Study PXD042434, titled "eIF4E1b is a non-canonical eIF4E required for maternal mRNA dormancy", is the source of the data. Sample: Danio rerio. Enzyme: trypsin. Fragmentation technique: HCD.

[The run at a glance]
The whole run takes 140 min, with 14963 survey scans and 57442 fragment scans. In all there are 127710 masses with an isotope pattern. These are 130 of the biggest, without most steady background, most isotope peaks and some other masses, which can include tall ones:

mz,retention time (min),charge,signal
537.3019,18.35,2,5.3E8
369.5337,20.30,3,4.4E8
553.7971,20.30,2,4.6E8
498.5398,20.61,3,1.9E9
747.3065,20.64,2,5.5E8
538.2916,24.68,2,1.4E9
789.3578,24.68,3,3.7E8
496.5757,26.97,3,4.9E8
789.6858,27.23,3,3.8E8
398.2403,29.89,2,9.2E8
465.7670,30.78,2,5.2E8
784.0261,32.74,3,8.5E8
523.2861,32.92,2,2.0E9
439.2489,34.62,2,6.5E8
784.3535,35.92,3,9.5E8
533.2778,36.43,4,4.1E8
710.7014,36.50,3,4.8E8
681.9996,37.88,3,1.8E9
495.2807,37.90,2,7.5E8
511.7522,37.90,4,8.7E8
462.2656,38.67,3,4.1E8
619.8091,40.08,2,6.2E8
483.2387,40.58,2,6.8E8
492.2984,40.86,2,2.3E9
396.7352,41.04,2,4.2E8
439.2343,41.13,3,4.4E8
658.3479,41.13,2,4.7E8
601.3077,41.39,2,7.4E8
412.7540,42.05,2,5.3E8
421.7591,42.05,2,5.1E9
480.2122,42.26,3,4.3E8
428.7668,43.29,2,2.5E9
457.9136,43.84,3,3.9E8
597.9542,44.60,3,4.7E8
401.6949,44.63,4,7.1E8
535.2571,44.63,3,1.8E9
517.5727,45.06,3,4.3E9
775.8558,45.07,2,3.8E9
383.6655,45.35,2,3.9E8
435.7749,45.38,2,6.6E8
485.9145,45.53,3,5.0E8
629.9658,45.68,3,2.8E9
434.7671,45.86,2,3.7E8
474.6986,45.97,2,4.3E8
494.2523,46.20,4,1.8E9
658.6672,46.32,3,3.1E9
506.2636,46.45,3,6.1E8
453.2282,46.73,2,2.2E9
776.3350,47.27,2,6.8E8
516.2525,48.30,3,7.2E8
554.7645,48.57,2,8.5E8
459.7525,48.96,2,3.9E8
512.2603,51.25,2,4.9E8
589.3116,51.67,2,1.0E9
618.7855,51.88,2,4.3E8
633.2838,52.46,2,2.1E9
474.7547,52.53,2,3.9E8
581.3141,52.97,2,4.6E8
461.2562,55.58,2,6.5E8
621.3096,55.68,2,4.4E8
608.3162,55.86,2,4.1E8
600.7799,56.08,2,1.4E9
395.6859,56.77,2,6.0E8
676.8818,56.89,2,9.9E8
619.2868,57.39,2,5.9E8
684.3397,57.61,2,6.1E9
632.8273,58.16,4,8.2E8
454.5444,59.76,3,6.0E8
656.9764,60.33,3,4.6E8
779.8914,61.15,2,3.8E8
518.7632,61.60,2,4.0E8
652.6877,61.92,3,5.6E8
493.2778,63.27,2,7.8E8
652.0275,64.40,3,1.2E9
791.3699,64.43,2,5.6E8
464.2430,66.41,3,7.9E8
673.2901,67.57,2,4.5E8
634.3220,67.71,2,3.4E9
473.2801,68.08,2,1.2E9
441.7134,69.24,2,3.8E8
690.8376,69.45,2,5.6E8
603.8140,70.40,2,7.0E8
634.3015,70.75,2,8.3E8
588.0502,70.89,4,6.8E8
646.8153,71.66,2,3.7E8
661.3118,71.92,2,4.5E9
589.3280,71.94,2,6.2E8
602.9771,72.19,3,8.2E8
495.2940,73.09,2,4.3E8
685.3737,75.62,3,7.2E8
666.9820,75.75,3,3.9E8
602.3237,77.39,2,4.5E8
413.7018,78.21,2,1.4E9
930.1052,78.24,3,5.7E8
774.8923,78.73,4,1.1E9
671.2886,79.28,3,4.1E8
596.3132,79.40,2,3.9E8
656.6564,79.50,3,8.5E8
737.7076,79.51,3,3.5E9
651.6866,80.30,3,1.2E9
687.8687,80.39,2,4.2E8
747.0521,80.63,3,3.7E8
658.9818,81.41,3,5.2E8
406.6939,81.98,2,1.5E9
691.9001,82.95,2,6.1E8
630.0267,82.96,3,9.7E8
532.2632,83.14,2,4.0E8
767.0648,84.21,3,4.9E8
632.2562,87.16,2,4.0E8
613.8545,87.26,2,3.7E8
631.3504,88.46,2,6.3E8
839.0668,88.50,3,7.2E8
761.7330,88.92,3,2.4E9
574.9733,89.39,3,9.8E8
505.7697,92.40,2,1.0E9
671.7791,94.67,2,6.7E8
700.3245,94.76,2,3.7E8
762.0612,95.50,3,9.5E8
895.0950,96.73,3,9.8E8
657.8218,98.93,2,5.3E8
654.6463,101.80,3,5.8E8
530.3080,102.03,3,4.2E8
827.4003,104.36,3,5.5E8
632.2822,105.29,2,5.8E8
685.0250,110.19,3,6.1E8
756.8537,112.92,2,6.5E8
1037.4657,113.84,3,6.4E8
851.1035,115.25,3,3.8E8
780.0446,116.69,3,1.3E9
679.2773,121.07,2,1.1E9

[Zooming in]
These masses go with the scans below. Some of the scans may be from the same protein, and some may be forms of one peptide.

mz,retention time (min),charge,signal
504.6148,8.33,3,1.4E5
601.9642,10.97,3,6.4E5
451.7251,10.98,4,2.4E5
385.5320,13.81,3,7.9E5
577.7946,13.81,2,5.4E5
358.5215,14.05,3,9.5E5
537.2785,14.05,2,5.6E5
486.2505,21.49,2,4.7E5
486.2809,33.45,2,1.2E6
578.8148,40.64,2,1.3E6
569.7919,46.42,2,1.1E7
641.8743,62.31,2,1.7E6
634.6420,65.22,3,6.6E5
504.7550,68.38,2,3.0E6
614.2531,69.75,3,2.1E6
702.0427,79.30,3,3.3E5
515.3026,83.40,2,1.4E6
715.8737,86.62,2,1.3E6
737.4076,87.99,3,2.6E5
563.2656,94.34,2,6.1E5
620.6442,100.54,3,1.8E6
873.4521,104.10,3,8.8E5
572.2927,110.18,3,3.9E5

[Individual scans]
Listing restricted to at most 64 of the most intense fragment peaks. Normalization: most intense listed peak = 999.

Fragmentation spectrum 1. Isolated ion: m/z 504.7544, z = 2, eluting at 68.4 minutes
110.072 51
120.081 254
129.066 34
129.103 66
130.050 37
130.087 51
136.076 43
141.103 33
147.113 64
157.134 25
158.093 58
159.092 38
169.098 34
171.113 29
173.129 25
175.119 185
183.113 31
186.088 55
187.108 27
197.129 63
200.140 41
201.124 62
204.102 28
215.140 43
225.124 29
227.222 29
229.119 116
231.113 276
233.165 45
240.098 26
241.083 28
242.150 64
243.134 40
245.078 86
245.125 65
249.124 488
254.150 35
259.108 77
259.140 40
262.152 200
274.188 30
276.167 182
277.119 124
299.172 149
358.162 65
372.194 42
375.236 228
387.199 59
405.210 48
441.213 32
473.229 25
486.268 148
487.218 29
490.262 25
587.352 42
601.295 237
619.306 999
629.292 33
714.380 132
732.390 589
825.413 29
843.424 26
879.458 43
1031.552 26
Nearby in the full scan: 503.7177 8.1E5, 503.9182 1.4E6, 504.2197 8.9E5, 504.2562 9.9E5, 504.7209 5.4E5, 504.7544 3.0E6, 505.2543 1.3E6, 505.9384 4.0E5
Best candidate: EFLDEISR [0.99]
Peak annotations: 120.081 -> Imm-F; 158.093 -> y(1)-NH3; 173.129 -> IS-CO internal; 175.119 -> y(1); 183.113 -> IS-H2O internal; 201.124 -> IS internal; 215.140 -> EI-CO internal; 225.124 -> EI-H2O internal; 229.119 -> LD internal; 243.134 -> EI internal; 245.078 -> DE internal; 245.125 -> y(2)-NH3; 249.124 -> a(2); 259.108 -> b(2)-H2O; 262.152 -> y(2); 277.119 -> b(2); 358.162 -> LDE internal; 372.194 -> b(3)-H2O; 375.236 -> y(3); 486.268 -> y(4)-H2O; 487.218 -> b(4)-H2O; 601.295 -> y(5)-H2O; 619.306 -> y(5); 714.380 -> y(6)-H2O; 732.390 -> y(6); 879.458 -> y(7)

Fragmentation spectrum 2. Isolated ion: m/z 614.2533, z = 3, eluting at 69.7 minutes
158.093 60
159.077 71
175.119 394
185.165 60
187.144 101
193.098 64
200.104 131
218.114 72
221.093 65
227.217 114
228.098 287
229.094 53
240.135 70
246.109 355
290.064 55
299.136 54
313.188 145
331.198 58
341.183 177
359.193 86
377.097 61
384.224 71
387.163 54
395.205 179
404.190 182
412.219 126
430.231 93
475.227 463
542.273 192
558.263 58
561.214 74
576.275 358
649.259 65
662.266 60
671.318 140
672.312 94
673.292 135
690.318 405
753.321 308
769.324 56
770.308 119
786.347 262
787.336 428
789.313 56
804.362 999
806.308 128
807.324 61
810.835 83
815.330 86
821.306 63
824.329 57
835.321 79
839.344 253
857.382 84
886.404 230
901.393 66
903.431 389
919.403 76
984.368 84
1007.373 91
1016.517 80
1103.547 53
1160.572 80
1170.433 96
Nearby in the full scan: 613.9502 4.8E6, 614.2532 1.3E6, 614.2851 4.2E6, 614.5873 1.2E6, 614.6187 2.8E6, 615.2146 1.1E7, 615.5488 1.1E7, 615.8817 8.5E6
Best candidate: YGDFRDDDADEFGYR [0.99]
Peak annotations: 158.093 -> y(1)-NH3; 175.119 -> y(1); 193.098 -> a(2); 221.093 -> b(2); 387.163 -> RDD internal; 395.205 -> y(3); 542.273 -> y(4); 671.318 -> y(5); 753.321 -> y(12) 2+; 769.324 -> y(6)-NH3; 786.347 -> y(6); 810.835 -> y(13) 2+; 839.344 -> y(14) 2+; 857.382 -> y(7); 984.368 -> b(8); 1170.433 -> b(10)

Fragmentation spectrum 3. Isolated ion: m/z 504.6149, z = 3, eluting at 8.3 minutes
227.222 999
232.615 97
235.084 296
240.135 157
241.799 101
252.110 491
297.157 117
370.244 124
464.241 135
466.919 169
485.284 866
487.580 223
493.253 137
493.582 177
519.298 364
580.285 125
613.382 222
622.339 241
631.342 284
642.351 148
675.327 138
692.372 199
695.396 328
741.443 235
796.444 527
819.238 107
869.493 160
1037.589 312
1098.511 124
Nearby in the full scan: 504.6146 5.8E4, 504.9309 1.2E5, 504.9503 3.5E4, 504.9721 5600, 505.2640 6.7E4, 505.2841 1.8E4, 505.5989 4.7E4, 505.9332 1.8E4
Best candidate: KTSGTPAQQKPVNR [0.90]
Peak annotations: 297.157 -> PAQ internal; 485.284 -> y(4); 519.298 -> y(9) 2+; 613.382 -> y(5); 692.372 -> y(13) 2+; 741.443 -> y(6); 869.493 -> y(7); 1037.589 -> y(9)

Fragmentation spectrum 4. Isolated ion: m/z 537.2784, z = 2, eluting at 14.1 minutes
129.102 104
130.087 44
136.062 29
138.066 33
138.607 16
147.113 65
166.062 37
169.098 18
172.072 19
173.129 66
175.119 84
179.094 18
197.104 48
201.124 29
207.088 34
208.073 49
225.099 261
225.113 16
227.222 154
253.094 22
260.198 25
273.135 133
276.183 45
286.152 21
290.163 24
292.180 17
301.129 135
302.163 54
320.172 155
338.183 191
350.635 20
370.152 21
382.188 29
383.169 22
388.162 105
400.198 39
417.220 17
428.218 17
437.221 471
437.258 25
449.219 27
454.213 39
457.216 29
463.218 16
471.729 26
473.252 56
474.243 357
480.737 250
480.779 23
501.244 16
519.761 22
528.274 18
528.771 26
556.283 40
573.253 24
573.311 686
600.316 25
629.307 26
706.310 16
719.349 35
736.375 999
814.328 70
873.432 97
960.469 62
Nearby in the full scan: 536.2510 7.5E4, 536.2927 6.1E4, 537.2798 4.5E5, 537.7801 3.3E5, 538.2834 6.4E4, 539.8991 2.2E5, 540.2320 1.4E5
Best candidate: ISHYVGNQR [0.99]
Peak annotations: 172.072 -> GN internal; 173.129 -> a(2); 175.119 -> y(1); 197.104 -> SH-CO internal; 201.124 -> b(2); 207.088 -> SH-H2O internal; 225.099 -> SH internal; 273.135 -> HY-CO internal; 286.152 -> y(2)-NH3; 301.129 -> HY internal; 320.172 -> b(3)-H2O; 338.183 -> b(3); 370.152 -> SHY-H2O internal; 388.162 -> SHY internal; 400.198 -> y(3)-NH3; 417.220 -> y(3); 437.221 -> y(7) 2+; 457.216 -> y(4)-NH3; 471.729 -> y(8)-H2O 2+; 473.252 -> a(4); 474.243 -> y(4); 480.737 -> y(8) 2+; 501.244 -> b(4); 528.274 -> parent-H2O 2+; 528.771 -> parent-NH3 2+; 556.283 -> y(5)-NH3; 573.311 -> y(5); 600.316 -> b(5); 719.349 -> y(6)-NH3; 736.375 -> y(6); 873.432 -> y(7); 960.469 -> y(8)

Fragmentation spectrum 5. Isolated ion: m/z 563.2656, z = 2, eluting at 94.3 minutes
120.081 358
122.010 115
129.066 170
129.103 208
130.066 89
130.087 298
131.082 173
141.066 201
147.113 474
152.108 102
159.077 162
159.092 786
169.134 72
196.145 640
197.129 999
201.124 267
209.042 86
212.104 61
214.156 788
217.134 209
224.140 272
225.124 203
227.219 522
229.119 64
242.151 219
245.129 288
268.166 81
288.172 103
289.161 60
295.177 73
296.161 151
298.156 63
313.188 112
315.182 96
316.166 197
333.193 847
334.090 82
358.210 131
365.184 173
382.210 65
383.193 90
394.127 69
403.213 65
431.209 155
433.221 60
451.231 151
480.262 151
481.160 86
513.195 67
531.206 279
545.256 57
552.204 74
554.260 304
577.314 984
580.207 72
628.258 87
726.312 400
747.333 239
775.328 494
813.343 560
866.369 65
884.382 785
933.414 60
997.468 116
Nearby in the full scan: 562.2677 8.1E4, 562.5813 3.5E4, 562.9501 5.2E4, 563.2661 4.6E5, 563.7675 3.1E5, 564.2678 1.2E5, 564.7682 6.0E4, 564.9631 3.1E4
Best candidate: QLASC[+45.9877]PFWK [0.90]
Peak annotations: 120.081 -> Imm-F; 129.103 -> y(1)-H2O; 130.087 -> y(1)-NH3; 131.082 -> AS-CO internal; 141.066 -> AS-H2O internal; 147.113 -> y(1); 159.077 -> AS internal; 159.092 -> Imm-W; 214.156 -> a(2); 217.134 -> PF-CO internal; 224.140 -> b(2)-H2O; 225.124 -> b(2)-NH3; 242.151 -> b(2); 245.129 -> PF internal; 289.161 -> y(4) 2+; 295.177 -> b(3)-H2O; 296.161 -> b(3)-NH3; 313.188 -> b(3); 315.182 -> y(2)-H2O; 316.166 -> y(2)-NH3; 333.193 -> y(2); 334.090 -> SC[+45.9877]P internal; 382.210 -> b(4)-H2O; 383.193 -> b(4)-NH3; 394.127 -> C[+45.9877]PF internal; 431.209 -> PFW internal; 480.262 -> y(3); 481.160 -> SC[+45.9877]PF internal; 531.206 -> b(5)-H2O; 554.260 -> parent-H2O 2+; 577.314 -> y(4); 580.207 -> C[+45.9877]PFW internal; 628.258 -> b(6)-H2O; 726.312 -> y(5); 775.328 -> b(7)-H2O; 813.343 -> y(6); 866.369 -> y(7)-H2O; 884.382 -> y(7); 997.468 -> y(8)

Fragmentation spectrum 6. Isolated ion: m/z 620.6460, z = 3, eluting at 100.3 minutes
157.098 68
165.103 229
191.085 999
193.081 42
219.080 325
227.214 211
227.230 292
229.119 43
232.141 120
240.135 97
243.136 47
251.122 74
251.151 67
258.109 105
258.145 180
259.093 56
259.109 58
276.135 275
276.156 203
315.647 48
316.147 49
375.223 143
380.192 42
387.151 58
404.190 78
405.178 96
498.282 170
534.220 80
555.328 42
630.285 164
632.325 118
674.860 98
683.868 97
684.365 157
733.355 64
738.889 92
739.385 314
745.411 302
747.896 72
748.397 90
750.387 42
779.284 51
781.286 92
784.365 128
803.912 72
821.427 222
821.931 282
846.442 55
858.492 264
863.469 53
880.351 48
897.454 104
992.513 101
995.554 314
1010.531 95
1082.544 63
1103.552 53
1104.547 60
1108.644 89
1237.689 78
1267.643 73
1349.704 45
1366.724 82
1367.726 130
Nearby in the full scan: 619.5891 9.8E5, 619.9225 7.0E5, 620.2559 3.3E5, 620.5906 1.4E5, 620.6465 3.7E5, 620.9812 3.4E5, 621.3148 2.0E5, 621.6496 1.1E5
Best candidate: SMFQEELHIIQEVEK [0.99]
Peak annotations: 191.085 -> a(2); 219.080 -> b(2); 229.119 -> EV internal; 243.136 -> EL internal; 251.151 -> LH internal; 258.109 -> QE internal; 258.145 -> y(2)-H2O; 259.093 -> EE internal; 276.135 -> FQ internal; 276.156 -> y(2); 375.223 -> y(3); 380.192 -> ELH internal; 387.151 -> QEE internal; 405.178 -> FQE internal; 498.282 -> y(8) 2+; 534.220 -> FQEE internal; 632.325 -> y(5); 674.860 -> y(11)-H2O 2+; 683.868 -> y(11) 2+; 684.365 -> y(11) 2+ 13C; 738.889 -> y(12)-H2O 2+; 739.385 -> y(12)-NH3 2+; 745.411 -> y(6); 747.896 -> y(12) 2+; 748.397 -> y(12) 2+ 13C; 821.427 -> y(13) 2+; 821.931 -> y(13) 2+ 13C; 858.492 -> y(7); 995.554 -> y(8); 1108.644 -> y(9); 1237.689 -> y(10); 1349.704 -> y(11)-NH3; 1366.724 -> y(11); 1367.726 -> y(11) 13C

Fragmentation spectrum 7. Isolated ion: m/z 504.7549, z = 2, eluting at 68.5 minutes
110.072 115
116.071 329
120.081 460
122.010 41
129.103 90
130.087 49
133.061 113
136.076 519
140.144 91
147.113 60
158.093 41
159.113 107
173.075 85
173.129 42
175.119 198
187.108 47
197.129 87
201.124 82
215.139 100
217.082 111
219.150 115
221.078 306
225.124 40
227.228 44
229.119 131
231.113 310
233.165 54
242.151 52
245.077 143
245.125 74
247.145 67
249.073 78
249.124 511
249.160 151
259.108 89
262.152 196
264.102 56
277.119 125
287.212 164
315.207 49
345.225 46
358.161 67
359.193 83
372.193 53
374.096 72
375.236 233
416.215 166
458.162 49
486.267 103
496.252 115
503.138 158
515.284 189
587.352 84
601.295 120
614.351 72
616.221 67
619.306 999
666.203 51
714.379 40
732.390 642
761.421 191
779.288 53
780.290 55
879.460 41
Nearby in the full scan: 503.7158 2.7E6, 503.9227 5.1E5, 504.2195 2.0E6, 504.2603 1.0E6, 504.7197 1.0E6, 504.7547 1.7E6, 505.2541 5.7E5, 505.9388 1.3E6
The same precursor as scan 1 and at about the same time. The peaks in common include scan 1's b(2), y(1), y(2), y(3), y(5), y(6) and y(7).
Best candidate: EFLDEISR [0.99]
Peak annotations: 120.081 -> Imm-F; 158.093 -> y(1)-NH3; 173.129 -> IS-CO internal; 175.119 -> y(1); 201.124 -> IS internal; 217.082 -> DE-CO internal; 229.119 -> LD internal; 245.077 -> DE internal; 245.125 -> y(2)-NH3; 249.124 -> a(2); 259.108 -> b(2)-H2O; 262.152 -> y(2); 277.119 -> b(2); 358.161 -> LDE internal; 372.193 -> b(3)-H2O; 375.236 -> y(3); 486.267 -> y(4)-H2O; 601.295 -> y(5)-H2O; 619.306 -> y(5); 714.379 -> y(6)-H2O; 732.390 -> y(6); 879.460 -> y(7)

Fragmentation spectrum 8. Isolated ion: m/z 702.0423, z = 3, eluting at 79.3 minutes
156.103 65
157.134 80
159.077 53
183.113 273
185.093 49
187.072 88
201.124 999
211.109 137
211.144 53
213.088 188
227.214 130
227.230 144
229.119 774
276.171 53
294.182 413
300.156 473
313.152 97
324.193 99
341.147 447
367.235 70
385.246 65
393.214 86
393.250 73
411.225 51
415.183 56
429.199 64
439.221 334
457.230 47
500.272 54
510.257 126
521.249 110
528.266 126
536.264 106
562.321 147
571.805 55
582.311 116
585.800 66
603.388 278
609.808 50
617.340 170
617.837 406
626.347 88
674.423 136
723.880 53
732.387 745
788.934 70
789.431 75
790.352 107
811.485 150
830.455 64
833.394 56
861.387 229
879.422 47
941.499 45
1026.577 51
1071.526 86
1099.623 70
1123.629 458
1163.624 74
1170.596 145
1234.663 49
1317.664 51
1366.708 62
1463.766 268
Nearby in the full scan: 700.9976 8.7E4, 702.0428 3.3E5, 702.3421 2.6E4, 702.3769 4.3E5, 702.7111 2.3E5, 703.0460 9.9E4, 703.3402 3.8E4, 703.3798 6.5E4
Best candidate: EVLDAIPDQPSQHAPLVFK [0.99]
Peak annotations: 159.077 -> DA-CO internal; 185.093 -> PS internal; 187.072 -> DA internal; 201.124 -> a(2); 211.109 -> b(2)-H2O; 211.144 -> IP internal; 213.088 -> PD internal; 229.119 -> b(2); 276.171 -> y(2)-H2O; 294.182 -> y(2); 300.156 -> LDA internal; 313.152 -> QPS internal; 324.193 -> b(3)-H2O; 341.147 -> PDQ internal; 393.250 -> y(3); 439.221 -> b(4)-H2O; 457.230 -> b(4); 500.272 -> a(5); 510.257 -> b(5)-H2O; 521.249 -> PSQHA internal; 528.266 -> b(5); 562.321 -> y(10) 2+; 603.388 -> y(5); 617.340 -> y(11)-H2O 2+; 617.837 -> y(11)-NH3 2+; 626.347 -> y(11) 2+; 674.423 -> y(6); 723.880 -> y(13)-NH3 2+; 732.387 -> y(13) 2+; 788.934 -> y(14) 2+; 789.431 -> y(14) 2+ 13C; 811.485 -> y(7); 1026.577 -> y(9); 1123.629 -> y(10); 1234.663 -> y(11)-NH3; 1366.708 -> y(12); 1463.766 -> y(13)

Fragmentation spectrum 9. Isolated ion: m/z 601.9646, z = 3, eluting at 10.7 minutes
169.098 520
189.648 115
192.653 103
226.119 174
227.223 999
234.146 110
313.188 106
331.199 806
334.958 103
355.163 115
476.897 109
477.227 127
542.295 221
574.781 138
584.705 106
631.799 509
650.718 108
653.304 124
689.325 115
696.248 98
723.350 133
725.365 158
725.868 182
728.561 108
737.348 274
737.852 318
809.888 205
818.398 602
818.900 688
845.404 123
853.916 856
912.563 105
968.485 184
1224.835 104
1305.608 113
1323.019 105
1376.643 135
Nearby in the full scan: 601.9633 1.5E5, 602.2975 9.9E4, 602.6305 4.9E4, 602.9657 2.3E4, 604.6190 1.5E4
Best candidate: PAGETSHRPTNNPNPSK [0.99]
Peak annotations: 169.098 -> b(2); 226.119 -> b(3); 234.146 -> y(2); 313.188 -> y(3)-H2O; 331.199 -> y(3); 355.163 -> b(4); 542.295 -> y(5); 574.781 -> b(11) 2+; 631.799 -> b(12) 2+; 725.365 -> y(13) 2+; 725.868 -> y(13) 2+ 13C; 737.348 -> b(14) 2+; 737.852 -> b(14) 2+ 13C; 809.888 -> y(15)-NH3 2+; 818.398 -> y(15) 2+; 818.900 -> y(15) 2+ 13C; 845.404 -> y(16)-NH3 2+; 853.916 -> y(16) 2+; 968.485 -> y(9)

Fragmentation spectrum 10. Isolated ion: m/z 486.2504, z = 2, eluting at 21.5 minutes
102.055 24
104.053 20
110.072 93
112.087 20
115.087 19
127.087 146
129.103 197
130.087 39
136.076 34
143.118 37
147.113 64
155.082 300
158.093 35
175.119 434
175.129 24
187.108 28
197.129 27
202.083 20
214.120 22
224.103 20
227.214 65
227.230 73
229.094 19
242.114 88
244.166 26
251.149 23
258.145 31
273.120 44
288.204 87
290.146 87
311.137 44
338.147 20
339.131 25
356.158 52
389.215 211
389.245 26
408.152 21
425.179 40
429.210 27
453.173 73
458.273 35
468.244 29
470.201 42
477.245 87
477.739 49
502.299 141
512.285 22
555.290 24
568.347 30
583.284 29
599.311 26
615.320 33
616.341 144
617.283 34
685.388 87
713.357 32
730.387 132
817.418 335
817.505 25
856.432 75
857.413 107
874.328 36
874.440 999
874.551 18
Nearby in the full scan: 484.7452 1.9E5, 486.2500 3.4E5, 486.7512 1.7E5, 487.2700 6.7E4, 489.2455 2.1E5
Best candidate: PGSNNIVDR [0.99]
Peak annotations: 112.087 -> Imm-R-NH3; 127.087 -> a(2); 155.082 -> b(2); 158.093 -> y(1)-NH3; 175.119 -> y(1); 202.083 -> SN internal; 214.120 -> a(3); 224.103 -> b(3)-H2O; 229.094 -> NN internal; 242.114 -> b(3); 273.120 -> y(2)-NH3; 290.146 -> y(2); 338.147 -> b(4)-H2O; 339.131 -> b(4)-NH3; 356.158 -> b(4); 389.215 -> y(3); 429.210 -> y(8)-NH3 2+; 453.173 -> b(5)-NH3; 470.201 -> b(5); 477.245 -> parent-H2O 2+; 477.739 -> parent-NH3 2+; 502.299 -> y(4); 555.290 -> a(6); 583.284 -> b(6); 599.311 -> y(5)-NH3; 616.341 -> y(5); 713.357 -> y(6)-NH3; 730.387 -> y(6); 817.418 -> y(7); 856.432 -> y(8)-H2O; 857.413 -> y(8)-NH3; 874.440 -> y(8)

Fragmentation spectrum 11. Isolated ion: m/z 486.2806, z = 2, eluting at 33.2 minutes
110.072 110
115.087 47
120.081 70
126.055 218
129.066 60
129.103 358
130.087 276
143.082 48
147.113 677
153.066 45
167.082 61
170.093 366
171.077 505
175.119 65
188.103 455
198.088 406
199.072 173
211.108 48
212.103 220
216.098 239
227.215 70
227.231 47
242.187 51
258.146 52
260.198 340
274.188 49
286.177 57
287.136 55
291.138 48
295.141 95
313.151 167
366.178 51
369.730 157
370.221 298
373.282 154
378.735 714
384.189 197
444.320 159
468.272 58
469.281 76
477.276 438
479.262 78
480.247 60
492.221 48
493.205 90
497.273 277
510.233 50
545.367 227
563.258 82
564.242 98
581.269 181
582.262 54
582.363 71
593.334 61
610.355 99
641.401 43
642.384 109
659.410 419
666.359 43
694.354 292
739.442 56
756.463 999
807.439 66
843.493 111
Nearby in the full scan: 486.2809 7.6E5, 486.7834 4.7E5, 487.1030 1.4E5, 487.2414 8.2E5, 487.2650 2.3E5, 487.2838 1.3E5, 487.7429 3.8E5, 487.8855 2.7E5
Best candidate: QSPNTALLK [0.99]
Peak annotations: 129.103 -> y(1)-H2O; 130.087 -> y(1)-NH3; 147.113 -> y(1); 188.103 -> a(2); 198.088 -> b(2)-H2O; 199.072 -> b(2)-NH3; 212.103 -> PN internal; 216.098 -> b(2); 242.187 -> y(2)-H2O; 260.198 -> y(2); 286.177 -> TAL internal; 287.136 -> NTA internal; 295.141 -> b(3)-H2O; 313.151 -> b(3); 369.730 -> y(7)-H2O 2+; 370.221 -> y(7)-NH3 2+; 373.282 -> y(3); 378.735 -> y(7) 2+; 384.189 -> PNTA internal; 444.320 -> y(4); 477.276 -> parent-H2O 2+; 497.273 -> PNTAL internal; 510.233 -> b(5)-H2O; 545.367 -> y(5); 581.269 -> b(6)-H2O; 610.355 -> PNTALL internal; 641.401 -> y(6)-H2O; 642.384 -> y(6)-NH3; 659.410 -> y(6); 694.354 -> b(7)-H2O; 739.442 -> y(7)-NH3; 756.463 -> y(7); 807.439 -> b(8)-H2O; 843.493 -> y(8)

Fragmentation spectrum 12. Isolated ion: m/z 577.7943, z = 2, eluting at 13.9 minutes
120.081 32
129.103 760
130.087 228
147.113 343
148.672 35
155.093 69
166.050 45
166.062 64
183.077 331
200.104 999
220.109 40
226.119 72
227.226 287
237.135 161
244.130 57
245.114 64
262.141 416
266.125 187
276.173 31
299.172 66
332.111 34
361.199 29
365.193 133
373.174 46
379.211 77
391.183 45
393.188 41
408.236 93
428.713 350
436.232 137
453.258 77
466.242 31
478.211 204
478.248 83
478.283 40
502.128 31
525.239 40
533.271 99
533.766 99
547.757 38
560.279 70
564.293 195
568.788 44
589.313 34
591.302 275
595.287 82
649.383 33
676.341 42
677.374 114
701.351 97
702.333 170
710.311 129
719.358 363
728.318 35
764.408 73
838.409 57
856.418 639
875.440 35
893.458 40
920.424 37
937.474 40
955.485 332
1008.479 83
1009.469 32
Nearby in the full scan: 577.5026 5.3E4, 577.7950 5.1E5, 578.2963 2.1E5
Best candidate: AQVHQLSEDK [0.99]
Peak annotations: 129.103 -> y(1)-H2O; 130.087 -> y(1)-NH3; 147.113 -> y(1); 183.077 -> b(2)-NH3; 200.104 -> b(2); 237.135 -> VH internal; 244.130 -> y(2)-H2O; 245.114 -> y(2)-NH3; 262.141 -> y(2); 266.125 -> HQ internal; 299.172 -> b(3); 332.111 -> SED internal; 365.193 -> QVH internal; 373.174 -> y(3)-H2O; 379.211 -> HQL internal; 391.183 -> y(3); 408.236 -> a(4); 428.713 -> y(7) 2+; 436.232 -> b(4); 466.242 -> HQLS internal; 478.211 -> y(4); 478.248 -> y(8) 2+; 533.271 -> y(9)-H2O 2+; 533.766 -> y(9)-NH3 2+; 564.293 -> b(5); 568.788 -> parent-H2O 2+; 591.302 -> y(5); 649.383 -> a(6); 677.374 -> b(6); 701.351 -> y(6)-H2O; 702.333 -> y(6)-NH3; 719.358 -> y(6); 764.408 -> b(7); 838.409 -> y(7)-H2O; 856.418 -> y(7); 875.440 -> b(8)-H2O; 893.458 -> b(8); 937.474 -> y(8)-H2O; 955.485 -> y(8); 1008.479 -> b(9)

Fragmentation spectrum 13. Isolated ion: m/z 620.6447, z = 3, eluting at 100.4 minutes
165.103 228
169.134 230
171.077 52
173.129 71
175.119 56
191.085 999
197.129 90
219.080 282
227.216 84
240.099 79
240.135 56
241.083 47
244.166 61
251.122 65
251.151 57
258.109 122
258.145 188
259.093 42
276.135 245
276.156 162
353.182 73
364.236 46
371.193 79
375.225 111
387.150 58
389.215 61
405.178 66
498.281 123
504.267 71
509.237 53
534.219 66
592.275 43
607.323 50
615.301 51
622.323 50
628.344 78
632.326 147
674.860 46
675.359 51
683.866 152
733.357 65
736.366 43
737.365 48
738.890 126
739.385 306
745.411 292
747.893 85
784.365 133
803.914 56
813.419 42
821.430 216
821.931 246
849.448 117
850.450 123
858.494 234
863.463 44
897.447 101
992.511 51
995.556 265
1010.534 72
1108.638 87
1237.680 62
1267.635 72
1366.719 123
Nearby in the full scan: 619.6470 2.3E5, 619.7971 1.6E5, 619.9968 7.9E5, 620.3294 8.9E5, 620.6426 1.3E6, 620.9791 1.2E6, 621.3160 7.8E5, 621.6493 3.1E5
The same precursor as scan 6 and at about the same time. The peaks in common include scan 6's y(8), y(8) 2+, y(9), y(10), y(11), y(11) 2+, y(12) 2+ and y(13) 2+.
Best candidate: SMFQEELHIIQEVEK [0.99]
Peak annotations: 191.085 -> a(2); 219.080 -> b(2); 241.083 -> EE-H2O internal; 251.151 -> LH internal; 258.145 -> y(2)-H2O; 259.093 -> EE internal; 276.135 -> FQ internal; 276.156 -> y(2); 364.236 -> LHI internal; 375.225 -> y(3); 387.150 -> QEE internal; 405.178 -> FQE internal; 498.281 -> y(8) 2+; 504.267 -> y(4); 509.237 -> EELH internal; 534.219 -> FQEE internal; 615.301 -> y(5)-NH3; 632.326 -> y(5); 674.860 -> y(11)-H2O 2+; 675.359 -> y(11)-H2O 2+ 13C; 683.866 -> y(11) 2+; 738.890 -> y(12)-H2O 2+; 739.385 -> y(12)-NH3 2+; 745.411 -> y(6); 747.893 -> y(12) 2+; 821.430 -> y(13) 2+; 821.931 -> y(13) 2+ 13C; 858.494 -> y(7); 995.556 -> y(8); 1108.638 -> y(9); 1237.680 -> y(10); 1366.719 -> y(11)
Likely also present: EQLLQSNPVLEAFGNAK (3+, m/z 620.00): 258.109 -> b(2); 371.193 -> b(3); 389.215 -> y(4); 607.323 -> y(6); 736.366 -> y(7); 849.448 -> y(8)

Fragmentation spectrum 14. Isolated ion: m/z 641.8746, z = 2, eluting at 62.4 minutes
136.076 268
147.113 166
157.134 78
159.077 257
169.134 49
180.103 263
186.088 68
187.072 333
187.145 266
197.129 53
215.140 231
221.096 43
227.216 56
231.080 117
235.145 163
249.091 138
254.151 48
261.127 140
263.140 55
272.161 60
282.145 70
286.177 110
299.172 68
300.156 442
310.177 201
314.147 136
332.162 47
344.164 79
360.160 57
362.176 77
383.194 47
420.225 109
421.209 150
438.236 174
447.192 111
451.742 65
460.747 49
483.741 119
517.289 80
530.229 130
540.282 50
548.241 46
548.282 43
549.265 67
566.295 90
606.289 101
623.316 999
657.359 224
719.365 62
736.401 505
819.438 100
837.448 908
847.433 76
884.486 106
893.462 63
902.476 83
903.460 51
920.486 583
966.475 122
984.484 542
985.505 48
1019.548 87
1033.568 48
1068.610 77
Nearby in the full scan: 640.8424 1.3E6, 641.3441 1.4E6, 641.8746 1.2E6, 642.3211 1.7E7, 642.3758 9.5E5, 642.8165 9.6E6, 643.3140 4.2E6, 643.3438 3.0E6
Best candidate: TLAINIPQSTPK [0.50]
Peak annotations: 147.113 -> y(1); 187.145 -> a(2); 197.129 -> b(2)-H2O; 215.140 -> b(2); 286.177 -> b(3); 657.359 -> y(6); 884.486 -> y(8); 1068.610 -> y(10)

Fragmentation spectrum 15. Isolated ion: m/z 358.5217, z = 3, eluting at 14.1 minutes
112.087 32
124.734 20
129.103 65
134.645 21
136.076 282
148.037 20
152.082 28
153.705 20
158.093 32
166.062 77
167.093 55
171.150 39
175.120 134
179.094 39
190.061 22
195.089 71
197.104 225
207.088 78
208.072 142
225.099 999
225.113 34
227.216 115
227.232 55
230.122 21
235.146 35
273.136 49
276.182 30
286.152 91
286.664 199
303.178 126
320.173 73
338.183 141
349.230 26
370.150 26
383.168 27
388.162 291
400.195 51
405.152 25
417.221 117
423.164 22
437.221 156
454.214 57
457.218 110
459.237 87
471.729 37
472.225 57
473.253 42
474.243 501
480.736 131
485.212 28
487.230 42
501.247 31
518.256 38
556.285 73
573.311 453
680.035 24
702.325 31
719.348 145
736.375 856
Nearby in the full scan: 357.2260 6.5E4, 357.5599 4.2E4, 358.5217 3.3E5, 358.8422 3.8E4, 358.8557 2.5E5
The same neutral mass as scan 4, at another charge and at about the same time. The peaks in common include that scan's b(4), y(1), y(3), y(4), y(5), y(6), y(7) 2+ and y(8) 2+.
Best candidate: ISHYVGNQR [0.99]
Peak annotations: 112.087 -> Imm-R-NH3; 136.076 -> Imm-Y; 158.093 -> y(1)-NH3; 175.120 -> y(1); 197.104 -> SH-CO internal; 207.088 -> SH-H2O internal; 225.099 -> SH internal; 286.152 -> y(2)-NH3; 303.178 -> y(2); 320.173 -> b(3)-H2O; 338.183 -> b(3); 370.150 -> SHY-H2O internal; 388.162 -> SHY internal; 400.195 -> y(3)-NH3; 417.221 -> y(3); 437.221 -> y(7) 2+; 457.218 -> y(4)-NH3; 471.729 -> y(8)-H2O 2+; 472.225 -> y(8)-NH3 2+; 473.253 -> a(4); 474.243 -> y(4); 480.736 -> y(8) 2+; 487.230 -> SHYV internal; 501.247 -> b(4); 556.285 -> y(5)-NH3; 573.311 -> y(5); 719.348 -> y(6)-NH3; 736.375 -> y(6)

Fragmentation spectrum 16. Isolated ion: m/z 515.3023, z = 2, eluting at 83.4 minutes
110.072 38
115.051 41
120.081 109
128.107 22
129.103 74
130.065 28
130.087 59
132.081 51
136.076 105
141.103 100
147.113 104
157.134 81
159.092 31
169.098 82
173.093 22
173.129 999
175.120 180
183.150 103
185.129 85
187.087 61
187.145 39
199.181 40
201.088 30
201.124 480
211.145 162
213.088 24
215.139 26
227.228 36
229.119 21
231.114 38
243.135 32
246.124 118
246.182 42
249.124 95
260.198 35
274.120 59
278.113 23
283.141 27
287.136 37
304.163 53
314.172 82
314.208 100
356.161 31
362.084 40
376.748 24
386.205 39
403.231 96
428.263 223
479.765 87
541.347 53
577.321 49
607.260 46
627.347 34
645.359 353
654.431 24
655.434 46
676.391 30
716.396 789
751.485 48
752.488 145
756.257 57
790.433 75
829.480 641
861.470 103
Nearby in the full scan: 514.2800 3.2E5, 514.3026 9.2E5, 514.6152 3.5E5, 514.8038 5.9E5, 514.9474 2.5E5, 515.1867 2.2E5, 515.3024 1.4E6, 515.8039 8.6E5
Best candidate: SLLAEIVER [0.99]
Peak annotations: 157.134 -> LA-CO internal; 173.093 -> AE-CO internal; 173.129 -> a(2); 175.120 -> y(1); 185.129 -> LA internal; 201.088 -> AE internal; 201.124 -> b(2); 215.139 -> EI-CO internal; 229.119 -> VE internal; 243.135 -> EI internal; 287.136 -> y(2)-NH3; 304.163 -> y(2); 314.172 -> LAE internal; 314.208 -> b(3); 386.205 -> y(3)-NH3; 403.231 -> y(3); 627.347 -> y(5)-H2O; 645.359 -> y(5); 716.396 -> y(6); 829.480 -> y(7)
Likely also present: EFPLIPVGR (2+, m/z 514.30): 428.263 -> y(4); 541.347 -> y(5); 654.431 -> y(6); 751.485 -> y(7)

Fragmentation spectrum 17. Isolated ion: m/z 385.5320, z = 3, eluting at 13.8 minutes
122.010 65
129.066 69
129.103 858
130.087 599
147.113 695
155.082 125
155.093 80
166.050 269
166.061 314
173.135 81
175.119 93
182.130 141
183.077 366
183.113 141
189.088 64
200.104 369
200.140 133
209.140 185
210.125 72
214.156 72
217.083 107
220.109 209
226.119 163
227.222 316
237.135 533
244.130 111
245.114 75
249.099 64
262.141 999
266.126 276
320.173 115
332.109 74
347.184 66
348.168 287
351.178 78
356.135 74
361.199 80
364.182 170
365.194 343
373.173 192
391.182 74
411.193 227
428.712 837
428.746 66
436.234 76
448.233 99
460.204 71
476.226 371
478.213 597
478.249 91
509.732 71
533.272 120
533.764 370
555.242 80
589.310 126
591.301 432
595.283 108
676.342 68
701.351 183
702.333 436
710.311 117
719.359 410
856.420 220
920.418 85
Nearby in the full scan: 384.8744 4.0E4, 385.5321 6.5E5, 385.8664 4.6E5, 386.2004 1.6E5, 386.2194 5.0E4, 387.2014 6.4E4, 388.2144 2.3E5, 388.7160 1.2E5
Same neutral mass as scan 12, in a different charge state and at about the same time. The peaks in common include scan 12's y(2), y(3), y(4), y(5), y(6), y(7), y(7) 2+ and y(8) 2+.
Best candidate: AQVHQLSEDK [0.99]
Peak annotations: 129.103 -> y(1)-H2O; 130.087 -> y(1)-NH3; 147.113 -> y(1); 183.077 -> b(2)-NH3; 189.088 -> SE-CO internal; 200.104 -> b(2); 209.140 -> VH-CO internal; 217.083 -> SE internal; 237.135 -> VH internal; 244.130 -> y(2)-H2O; 245.114 -> y(2)-NH3; 262.141 -> y(2); 266.126 -> HQ internal; 332.109 -> SED internal; 351.178 -> y(6)-H2O 2+; 365.194 -> QVH internal; 373.173 -> y(3)-H2O; 391.182 -> y(3); 428.712 -> y(7) 2+; 436.234 -> b(4); 460.204 -> y(4)-H2O; 478.213 -> y(4); 478.249 -> y(8) 2+; 533.272 -> y(9)-H2O 2+; 533.764 -> y(9)-NH3 2+; 591.301 -> y(5); 701.351 -> y(6)-H2O; 702.333 -> y(6)-NH3; 719.359 -> y(6); 856.420 -> y(7)

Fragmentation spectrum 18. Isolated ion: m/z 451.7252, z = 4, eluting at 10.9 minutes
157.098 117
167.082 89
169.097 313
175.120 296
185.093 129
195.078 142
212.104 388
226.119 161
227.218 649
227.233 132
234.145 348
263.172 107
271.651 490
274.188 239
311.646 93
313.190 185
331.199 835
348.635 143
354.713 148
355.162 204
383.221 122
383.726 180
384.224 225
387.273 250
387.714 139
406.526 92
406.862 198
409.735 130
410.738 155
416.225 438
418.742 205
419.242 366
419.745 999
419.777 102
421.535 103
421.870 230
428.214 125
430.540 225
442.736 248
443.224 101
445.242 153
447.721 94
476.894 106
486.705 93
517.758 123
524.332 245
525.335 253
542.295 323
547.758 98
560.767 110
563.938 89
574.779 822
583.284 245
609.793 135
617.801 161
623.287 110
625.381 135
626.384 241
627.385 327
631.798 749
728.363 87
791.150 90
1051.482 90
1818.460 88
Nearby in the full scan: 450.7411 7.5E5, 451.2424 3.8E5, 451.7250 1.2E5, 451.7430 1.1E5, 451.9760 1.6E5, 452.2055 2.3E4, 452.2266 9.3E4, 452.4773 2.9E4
Same neutral mass as scan 9, in a different charge state and at about the same time. The peaks in common include that scan's b(2), b(3), b(4), b(11) 2+, b(12) 2+, y(2), y(3) and y(5).
Best candidate: PAGETSHRPTNNPNPSK [0.99]
Peak annotations: 157.098 -> y(3)-H2O 2+; 169.097 -> b(2); 226.119 -> b(3); 234.145 -> y(2); 271.651 -> y(5) 2+; 313.190 -> y(3)-H2O; 331.199 -> y(3); 355.162 -> b(4); 421.535 -> b(12) 3+; 428.214 -> y(4)-NH3; 445.242 -> y(4); 517.758 -> b(10) 2+; 542.295 -> y(5); 574.779 -> b(11) 2+; 623.287 -> b(12)-NH3 2+; 631.798 -> b(12) 2+

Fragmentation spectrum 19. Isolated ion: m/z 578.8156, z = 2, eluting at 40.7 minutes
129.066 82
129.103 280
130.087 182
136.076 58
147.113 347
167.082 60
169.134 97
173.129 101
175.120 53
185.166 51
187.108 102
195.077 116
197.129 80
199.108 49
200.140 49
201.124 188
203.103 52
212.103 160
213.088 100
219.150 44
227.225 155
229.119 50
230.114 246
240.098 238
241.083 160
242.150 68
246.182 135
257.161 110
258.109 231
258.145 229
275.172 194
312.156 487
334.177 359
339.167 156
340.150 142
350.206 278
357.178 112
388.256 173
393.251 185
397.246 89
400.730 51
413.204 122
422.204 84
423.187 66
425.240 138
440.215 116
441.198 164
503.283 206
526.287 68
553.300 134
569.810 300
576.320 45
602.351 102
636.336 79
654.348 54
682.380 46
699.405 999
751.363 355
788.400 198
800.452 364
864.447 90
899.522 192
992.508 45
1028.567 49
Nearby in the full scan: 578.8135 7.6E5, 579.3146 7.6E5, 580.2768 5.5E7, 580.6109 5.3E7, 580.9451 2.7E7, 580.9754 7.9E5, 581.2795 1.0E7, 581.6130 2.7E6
Best candidate: QEVTPVDIQK [0.99]
Peak annotations: 129.103 -> y(1)-H2O; 130.087 -> y(1)-NH3; 147.113 -> y(1); 169.134 -> PV-CO internal; 173.129 -> VT-CO internal; 197.129 -> PV internal; 199.108 -> TP internal; 201.124 -> VT internal; 229.119 -> EV internal; 230.114 -> a(2); 240.098 -> b(2)-H2O; 241.083 -> b(2)-NH3; 242.150 -> IQ internal; 257.161 -> y(2)-H2O; 258.109 -> b(2); 258.145 -> y(2)-NH3; 275.172 -> y(2); 312.156 -> PVD internal; 339.167 -> b(3)-H2O; 340.150 -> b(3)-NH3; 350.206 -> y(6) 2+; 357.178 -> b(3); 388.256 -> y(3); 397.246 -> VTPV internal; 400.730 -> y(7) 2+; 413.204 -> TPVD internal; 425.240 -> PVDI internal; 440.215 -> b(4)-H2O; 441.198 -> b(4)-NH3; 503.283 -> y(4); 553.300 -> PVDIQ internal; 569.810 -> parent-H2O 2+; 602.351 -> y(5); 636.336 -> b(6)-H2O; 654.348 -> b(6); 682.380 -> y(6)-NH3; 699.405 -> y(6); 751.363 -> b(7)-H2O; 800.452 -> y(7); 864.447 -> b(8)-H2O; 899.522 -> y(8); 992.508 -> b(9)-H2O; 1028.567 -> y(9)

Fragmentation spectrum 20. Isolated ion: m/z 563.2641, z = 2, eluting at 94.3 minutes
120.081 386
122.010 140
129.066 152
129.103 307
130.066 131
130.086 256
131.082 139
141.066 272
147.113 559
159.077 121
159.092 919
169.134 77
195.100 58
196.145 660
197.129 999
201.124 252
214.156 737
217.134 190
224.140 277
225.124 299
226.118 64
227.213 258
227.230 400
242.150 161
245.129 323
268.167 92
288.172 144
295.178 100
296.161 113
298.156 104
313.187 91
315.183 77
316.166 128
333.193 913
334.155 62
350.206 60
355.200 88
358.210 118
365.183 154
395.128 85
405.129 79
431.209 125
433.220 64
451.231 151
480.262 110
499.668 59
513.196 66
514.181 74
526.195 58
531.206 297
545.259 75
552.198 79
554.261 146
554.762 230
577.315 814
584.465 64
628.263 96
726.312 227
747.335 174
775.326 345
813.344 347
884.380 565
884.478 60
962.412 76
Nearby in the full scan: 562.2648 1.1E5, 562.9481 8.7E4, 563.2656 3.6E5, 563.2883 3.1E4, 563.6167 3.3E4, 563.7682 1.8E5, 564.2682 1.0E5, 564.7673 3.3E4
Same precursor as scan 5 and at about the same time. Recurring here: scan 5's b(3), y(1), y(2), y(3), y(4), y(5), y(6) and y(7).
Best candidate: QLASC[+45.9877]PFWK [0.90]
Peak annotations: 120.081 -> Imm-F; 129.103 -> y(1)-H2O; 130.086 -> y(1)-NH3; 131.082 -> AS-CO internal; 141.066 -> AS-H2O internal; 147.113 -> y(1); 159.077 -> AS internal; 159.092 -> Imm-W; 214.156 -> a(2); 217.134 -> PF-CO internal; 224.140 -> b(2)-H2O; 225.124 -> b(2)-NH3; 242.150 -> b(2); 245.129 -> PF internal; 295.178 -> b(3)-H2O; 296.161 -> b(3)-NH3; 313.187 -> b(3); 315.183 -> y(2)-H2O; 316.166 -> y(2)-NH3; 333.193 -> y(2); 334.155 -> FW internal; 405.129 -> ASC[+45.9877]P internal; 431.209 -> PFW internal; 480.262 -> y(3); 531.206 -> b(5)-H2O; 554.261 -> parent-H2O 2+; 577.315 -> y(4); 628.263 -> b(6)-H2O; 726.312 -> y(5); 775.326 -> b(7)-H2O; 813.344 -> y(6); 884.380 -> y(7)

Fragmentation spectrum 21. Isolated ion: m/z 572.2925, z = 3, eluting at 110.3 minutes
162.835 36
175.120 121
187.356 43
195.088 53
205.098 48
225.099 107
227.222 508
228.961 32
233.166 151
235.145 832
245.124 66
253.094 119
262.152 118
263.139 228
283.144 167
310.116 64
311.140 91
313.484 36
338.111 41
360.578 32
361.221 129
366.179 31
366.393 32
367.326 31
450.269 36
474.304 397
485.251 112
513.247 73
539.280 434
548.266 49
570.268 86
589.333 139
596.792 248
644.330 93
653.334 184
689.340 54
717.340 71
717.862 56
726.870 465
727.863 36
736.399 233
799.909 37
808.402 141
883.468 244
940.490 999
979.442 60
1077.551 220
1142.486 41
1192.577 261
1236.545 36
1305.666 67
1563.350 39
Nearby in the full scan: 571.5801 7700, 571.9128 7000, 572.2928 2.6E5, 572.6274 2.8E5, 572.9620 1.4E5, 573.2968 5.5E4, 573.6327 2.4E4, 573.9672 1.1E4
Best candidate: VYFLDHGFFDLVSR [0.99]
Peak annotations: 175.120 -> y(1); 195.088 -> HG internal; 205.098 -> GF internal; 225.099 -> DH-CO internal; 235.145 -> a(2); 253.094 -> DH internal; 262.152 -> y(2); 263.139 -> b(2); 283.144 -> YF-CO internal; 310.116 -> DHG internal; 311.140 -> YF internal; 361.221 -> y(3); 366.179 -> LDH internal; 474.304 -> y(4); 513.247 -> FLDH internal; 539.280 -> y(9) 2+; 589.333 -> y(5); 596.792 -> y(10) 2+; 644.330 -> y(11)-H2O 2+; 653.334 -> y(11) 2+; 717.862 -> y(12)-H2O 2+; 726.870 -> y(12) 2+; 736.399 -> y(6); 808.402 -> y(13) 2+; 883.468 -> y(7); 940.490 -> y(8); 1077.551 -> y(9); 1192.577 -> y(10); 1305.666 -> y(11)

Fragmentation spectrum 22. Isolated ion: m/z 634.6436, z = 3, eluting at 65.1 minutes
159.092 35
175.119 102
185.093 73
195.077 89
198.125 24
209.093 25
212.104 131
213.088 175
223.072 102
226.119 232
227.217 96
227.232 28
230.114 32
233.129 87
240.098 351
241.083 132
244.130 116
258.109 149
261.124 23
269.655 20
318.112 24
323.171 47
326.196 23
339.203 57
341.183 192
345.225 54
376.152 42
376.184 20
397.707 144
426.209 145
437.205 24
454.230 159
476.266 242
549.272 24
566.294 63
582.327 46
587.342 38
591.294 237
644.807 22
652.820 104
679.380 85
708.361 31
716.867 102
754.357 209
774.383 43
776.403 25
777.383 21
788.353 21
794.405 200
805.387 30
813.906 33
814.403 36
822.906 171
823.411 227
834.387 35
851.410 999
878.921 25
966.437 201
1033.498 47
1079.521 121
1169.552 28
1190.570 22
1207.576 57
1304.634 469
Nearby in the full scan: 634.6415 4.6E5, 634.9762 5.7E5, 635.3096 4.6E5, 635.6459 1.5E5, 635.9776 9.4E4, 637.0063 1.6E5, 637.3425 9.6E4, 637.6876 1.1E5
Best candidate: EQPDKPQLDPYDMAVR [0.99]
Peak annotations: 175.119 -> y(1); 185.093 -> PD-CO internal; 198.125 -> QP-CO internal; 213.088 -> PD internal; 226.119 -> QP internal; 230.114 -> a(2); 233.129 -> PY-CO internal; 240.098 -> b(2)-H2O; 241.083 -> b(2)-NH3; 244.130 -> DK internal; 258.109 -> b(2); 261.124 -> PY internal; 318.112 -> DMA internal; 339.203 -> PQL internal; 341.183 -> PDK internal; 345.225 -> y(3); 376.152 -> DPY internal; 426.209 -> y(7) 2+; 454.230 -> PQLD internal; 476.266 -> y(4); 566.294 -> PDKPQ internal; 591.294 -> y(5); 652.820 -> y(11) 2+; 679.380 -> PDKPQL internal; 708.361 -> y(12)-NH3 2+; 716.867 -> y(12) 2+; 754.357 -> y(6); 774.383 -> y(13) 2+; 805.387 -> b(7)-H2O; 813.906 -> y(14)-H2O 2+; 814.403 -> y(14)-H2O 2+ 13C; 822.906 -> y(14) 2+; 823.411 -> y(14) 2+ 13C; 834.387 -> y(7)-NH3; 851.410 -> y(7); 966.437 -> y(8); 1033.498 -> b(9)-H2O; 1079.521 -> y(9); 1207.576 -> y(10); 1304.634 -> y(11)

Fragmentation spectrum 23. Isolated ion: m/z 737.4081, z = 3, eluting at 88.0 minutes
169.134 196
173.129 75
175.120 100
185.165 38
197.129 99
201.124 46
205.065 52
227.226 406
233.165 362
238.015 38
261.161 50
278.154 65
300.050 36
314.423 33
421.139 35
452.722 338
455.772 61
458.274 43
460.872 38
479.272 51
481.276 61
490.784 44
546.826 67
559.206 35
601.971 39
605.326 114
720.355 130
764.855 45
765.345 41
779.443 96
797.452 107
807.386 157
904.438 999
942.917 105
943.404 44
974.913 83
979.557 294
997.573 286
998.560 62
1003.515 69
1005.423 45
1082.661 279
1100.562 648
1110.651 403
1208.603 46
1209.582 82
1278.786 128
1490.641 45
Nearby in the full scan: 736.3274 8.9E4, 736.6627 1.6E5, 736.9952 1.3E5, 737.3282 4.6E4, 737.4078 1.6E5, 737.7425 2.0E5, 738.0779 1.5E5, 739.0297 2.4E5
Best candidate: SLTRPLELSLPVPSDSETLR [0.99]
Peak annotations: 169.134 -> PV-CO internal; 173.129 -> a(2); 175.120 -> y(1); 197.129 -> PV internal; 201.124 -> b(2); 452.722 -> y(8) 2+; 455.772 -> b(8) 2+; 458.274 -> b(4); 546.826 -> b(10)-H2O 2+; 605.326 -> y(5); 720.355 -> y(6); 779.443 -> b(7)-H2O; 797.452 -> b(7); 807.386 -> y(7); 904.438 -> y(8); 979.557 -> b(9)-H2O; 997.573 -> b(9); 1003.515 -> y(9); 1082.661 -> a(10); 1100.562 -> y(10); 1110.651 -> b(10)

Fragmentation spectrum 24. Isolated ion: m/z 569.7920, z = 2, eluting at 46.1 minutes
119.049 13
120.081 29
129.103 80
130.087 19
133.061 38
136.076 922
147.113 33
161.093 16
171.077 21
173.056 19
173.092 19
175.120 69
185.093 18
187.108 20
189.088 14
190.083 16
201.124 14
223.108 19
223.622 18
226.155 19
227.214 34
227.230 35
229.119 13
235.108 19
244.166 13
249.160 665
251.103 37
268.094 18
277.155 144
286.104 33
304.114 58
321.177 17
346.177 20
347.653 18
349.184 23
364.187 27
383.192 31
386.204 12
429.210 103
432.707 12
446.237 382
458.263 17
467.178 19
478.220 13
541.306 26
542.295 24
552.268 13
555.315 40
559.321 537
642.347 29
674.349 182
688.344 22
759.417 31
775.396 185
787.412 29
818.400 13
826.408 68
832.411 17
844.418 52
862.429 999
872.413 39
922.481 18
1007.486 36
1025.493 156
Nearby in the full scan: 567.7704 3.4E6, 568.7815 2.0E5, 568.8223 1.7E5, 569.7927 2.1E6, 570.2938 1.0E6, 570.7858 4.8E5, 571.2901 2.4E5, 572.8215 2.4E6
Best candidate: LYSTDLPSSR [0.99]
Peak annotations: 136.076 -> Imm-Y; 161.093 -> ST-CO internal; 171.077 -> ST-H2O internal; 175.120 -> y(1); 185.093 -> PS internal; 189.088 -> ST internal; 201.124 -> DL-CO internal; 223.108 -> YS-CO internal; 229.119 -> DL internal; 249.160 -> a(2); 251.103 -> YS internal; 277.155 -> b(2); 286.104 -> STD-H2O internal; 304.114 -> STD internal; 346.177 -> b(3)-H2O; 349.184 -> y(3); 364.187 -> b(3); 429.210 -> y(4)-NH3; 446.237 -> y(4); 467.178 -> YSTD internal; 541.306 -> y(5)-H2O; 542.295 -> y(5)-NH3; 559.321 -> y(5); 674.349 -> y(6); 775.396 -> y(7); 844.418 -> y(8)-H2O; 862.429 -> y(8); 1007.486 -> y(9)-H2O; 1025.493 -> y(9)

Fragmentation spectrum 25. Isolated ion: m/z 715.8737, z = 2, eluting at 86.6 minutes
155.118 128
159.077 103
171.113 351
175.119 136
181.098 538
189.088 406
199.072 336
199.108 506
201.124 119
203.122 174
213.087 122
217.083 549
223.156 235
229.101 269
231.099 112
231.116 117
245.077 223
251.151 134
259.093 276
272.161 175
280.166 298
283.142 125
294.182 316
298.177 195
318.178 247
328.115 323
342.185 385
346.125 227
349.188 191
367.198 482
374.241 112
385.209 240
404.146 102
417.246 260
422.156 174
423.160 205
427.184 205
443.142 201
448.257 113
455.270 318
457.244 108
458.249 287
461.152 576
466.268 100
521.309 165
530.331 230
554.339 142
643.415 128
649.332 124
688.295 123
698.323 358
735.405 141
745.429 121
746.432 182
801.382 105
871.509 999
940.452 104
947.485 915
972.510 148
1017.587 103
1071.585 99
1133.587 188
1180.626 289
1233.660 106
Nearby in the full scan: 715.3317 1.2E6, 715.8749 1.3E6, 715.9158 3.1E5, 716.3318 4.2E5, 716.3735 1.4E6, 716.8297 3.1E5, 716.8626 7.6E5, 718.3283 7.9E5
Best candidate: VMEVDGDVANILR [0.40]
Peak annotations: 175.119 -> y(1); 203.122 -> a(2); 231.116 -> b(2); 972.510 -> y(9); 1071.585 -> y(10)
Likely also present: DTEDVPMILVGNK (2+, m/z 715.86): 217.083 -> b(2); 318.178 -> y(3); 346.125 -> b(3); 417.246 -> y(4); 461.152 -> b(4); 530.331 -> y(5); 643.415 -> y(6); 871.509 -> y(8)

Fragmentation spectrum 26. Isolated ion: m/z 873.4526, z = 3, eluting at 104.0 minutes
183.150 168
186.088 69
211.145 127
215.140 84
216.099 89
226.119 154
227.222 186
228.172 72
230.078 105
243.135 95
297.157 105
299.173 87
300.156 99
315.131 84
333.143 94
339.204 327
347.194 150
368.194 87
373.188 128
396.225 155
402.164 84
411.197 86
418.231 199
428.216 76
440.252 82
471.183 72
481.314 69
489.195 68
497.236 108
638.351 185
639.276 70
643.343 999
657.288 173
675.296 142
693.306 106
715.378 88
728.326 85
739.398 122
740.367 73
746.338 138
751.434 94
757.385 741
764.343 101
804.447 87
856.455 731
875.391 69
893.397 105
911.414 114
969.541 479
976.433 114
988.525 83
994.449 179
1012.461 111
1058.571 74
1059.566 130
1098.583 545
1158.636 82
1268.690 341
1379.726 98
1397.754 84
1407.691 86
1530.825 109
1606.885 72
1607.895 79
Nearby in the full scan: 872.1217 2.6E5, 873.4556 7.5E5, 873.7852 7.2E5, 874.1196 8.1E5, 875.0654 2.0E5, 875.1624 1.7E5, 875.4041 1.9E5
Best candidate: SSGTSSSVAFTPLQGLEIVNPQAAEK [0.99]
Peak annotations: 183.150 -> PL-CO internal; 186.088 -> QG internal; 211.145 -> PL internal; 215.140 -> LE-CO internal; 226.119 -> PQ internal; 243.135 -> LE internal; 297.157 -> PQA internal; 299.173 -> LQG internal; 300.156 -> GLE internal; 315.131 -> b(4)-H2O; 333.143 -> b(4); 339.204 -> PLQ internal; 347.194 -> y(3); 368.194 -> PQAA internal; 396.225 -> PLQG internal; 402.164 -> b(5)-H2O; 411.197 -> NPQA internal; 418.231 -> y(4); 428.216 -> QGLE internal; 440.252 -> TPLQ internal; 489.195 -> b(6)-H2O; 497.236 -> PQAAE internal; 638.351 -> PLQGLE internal; 643.343 -> y(6); 675.296 -> b(8)-H2O; 693.306 -> b(8); 740.367 -> y(7)-NH3; 746.338 -> b(9)-H2O; 757.385 -> y(7); 764.343 -> b(9); 856.455 -> y(8); 893.397 -> b(10)-H2O; 911.414 -> b(10); 969.541 -> y(9); 994.449 -> b(11)-H2O; 1012.461 -> b(11); 1098.583 -> y(10); 1268.690 -> y(12); 1379.726 -> y(13)-NH3; 1407.691 -> b(15); 1606.885 -> y(15); 1607.895 -> y(15) 13C

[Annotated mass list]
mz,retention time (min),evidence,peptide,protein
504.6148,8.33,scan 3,KTSGTPAQQKPVNR,tdrd7a
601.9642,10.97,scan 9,PAGETSHRPTNNPNPSK,csrp1b
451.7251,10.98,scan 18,PAGETSHRPTNNPNPSK,csrp1b
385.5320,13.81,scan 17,AQVHQLSEDK,tdrd7a
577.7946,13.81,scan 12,AQVHQLSEDK,tdrd7a
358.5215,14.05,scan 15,ISHYVGNQR,prpf31
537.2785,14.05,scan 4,ISHYVGNQR,prpf31
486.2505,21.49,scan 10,PGSNNIVDR,tdrd7a
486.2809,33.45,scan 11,QSPNTALLK,tdrd7a
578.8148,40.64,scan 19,QEVTPVDIQK,tdrd7a
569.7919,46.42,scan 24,LYSTDLPSSR,tdrd7a
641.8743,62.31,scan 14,TLAINIPQSTPK (only a guess),"tdrd7a, if the peptide is right"
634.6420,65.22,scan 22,EQPDKPQLDPYDMAVR,nop14
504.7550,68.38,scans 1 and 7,EFLDEISR,tdrd7a
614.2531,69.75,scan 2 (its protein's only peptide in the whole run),YGDFRDDDADEFGYR,snd1 (or a close relative) (rests on one peptide)
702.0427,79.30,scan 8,EVLDAIPDQPSQHAPLVFK,nop14
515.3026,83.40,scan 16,SLLAEIVER,tdrd7a
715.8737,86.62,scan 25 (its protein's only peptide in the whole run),VMEVDGDVANILR (only a guess),"as3mt, if the peptide is right (rests on one peptide)"
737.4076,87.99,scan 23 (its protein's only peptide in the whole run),SLTRPLELSLPVPSDSETLR,uacab (rests on one peptide)
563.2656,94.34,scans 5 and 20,QLASC[+45.9877]PFWK,tdrd7a
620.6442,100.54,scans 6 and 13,SMFQEELHIIQEVEK,tdrd7a
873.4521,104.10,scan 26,SSGTSSSVAFTPLQGLEIVNPQAAEK,prpf31
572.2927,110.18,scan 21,VYFLDHGFFDLVSR,tdrd7a

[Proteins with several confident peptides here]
- Scans 1, 3, 5, 6, 7, 10, 11, 12, 13, 16, 17, 19, 20, 21 and 24: 11 peptides of Tudor domain-containing protein 7A isoform X1 (tdrd7a, A0AC58I1E6). These scans cover residues 178-187, 220-233, 265-279, 289-297, 320-328, 568-577, 580-593, 639-647, 869-877, 963-972 and 1100-1107 of its 1109 residues. Scan 14 may belong here too.
- Scans 4, 15 and 26: 2 peptides of U4/U6 small nuclear ribonucleoprotein Prp31 (prpf31, Q7SXM7). These scans cover residues 78-86 and 456-481 of its 508 residues.
- Scans 8 and 22: 2 peptides of Nop14-like (nop14, Q6DRP8). These scans cover residues 241-256 and 741-759 of its 859 residues.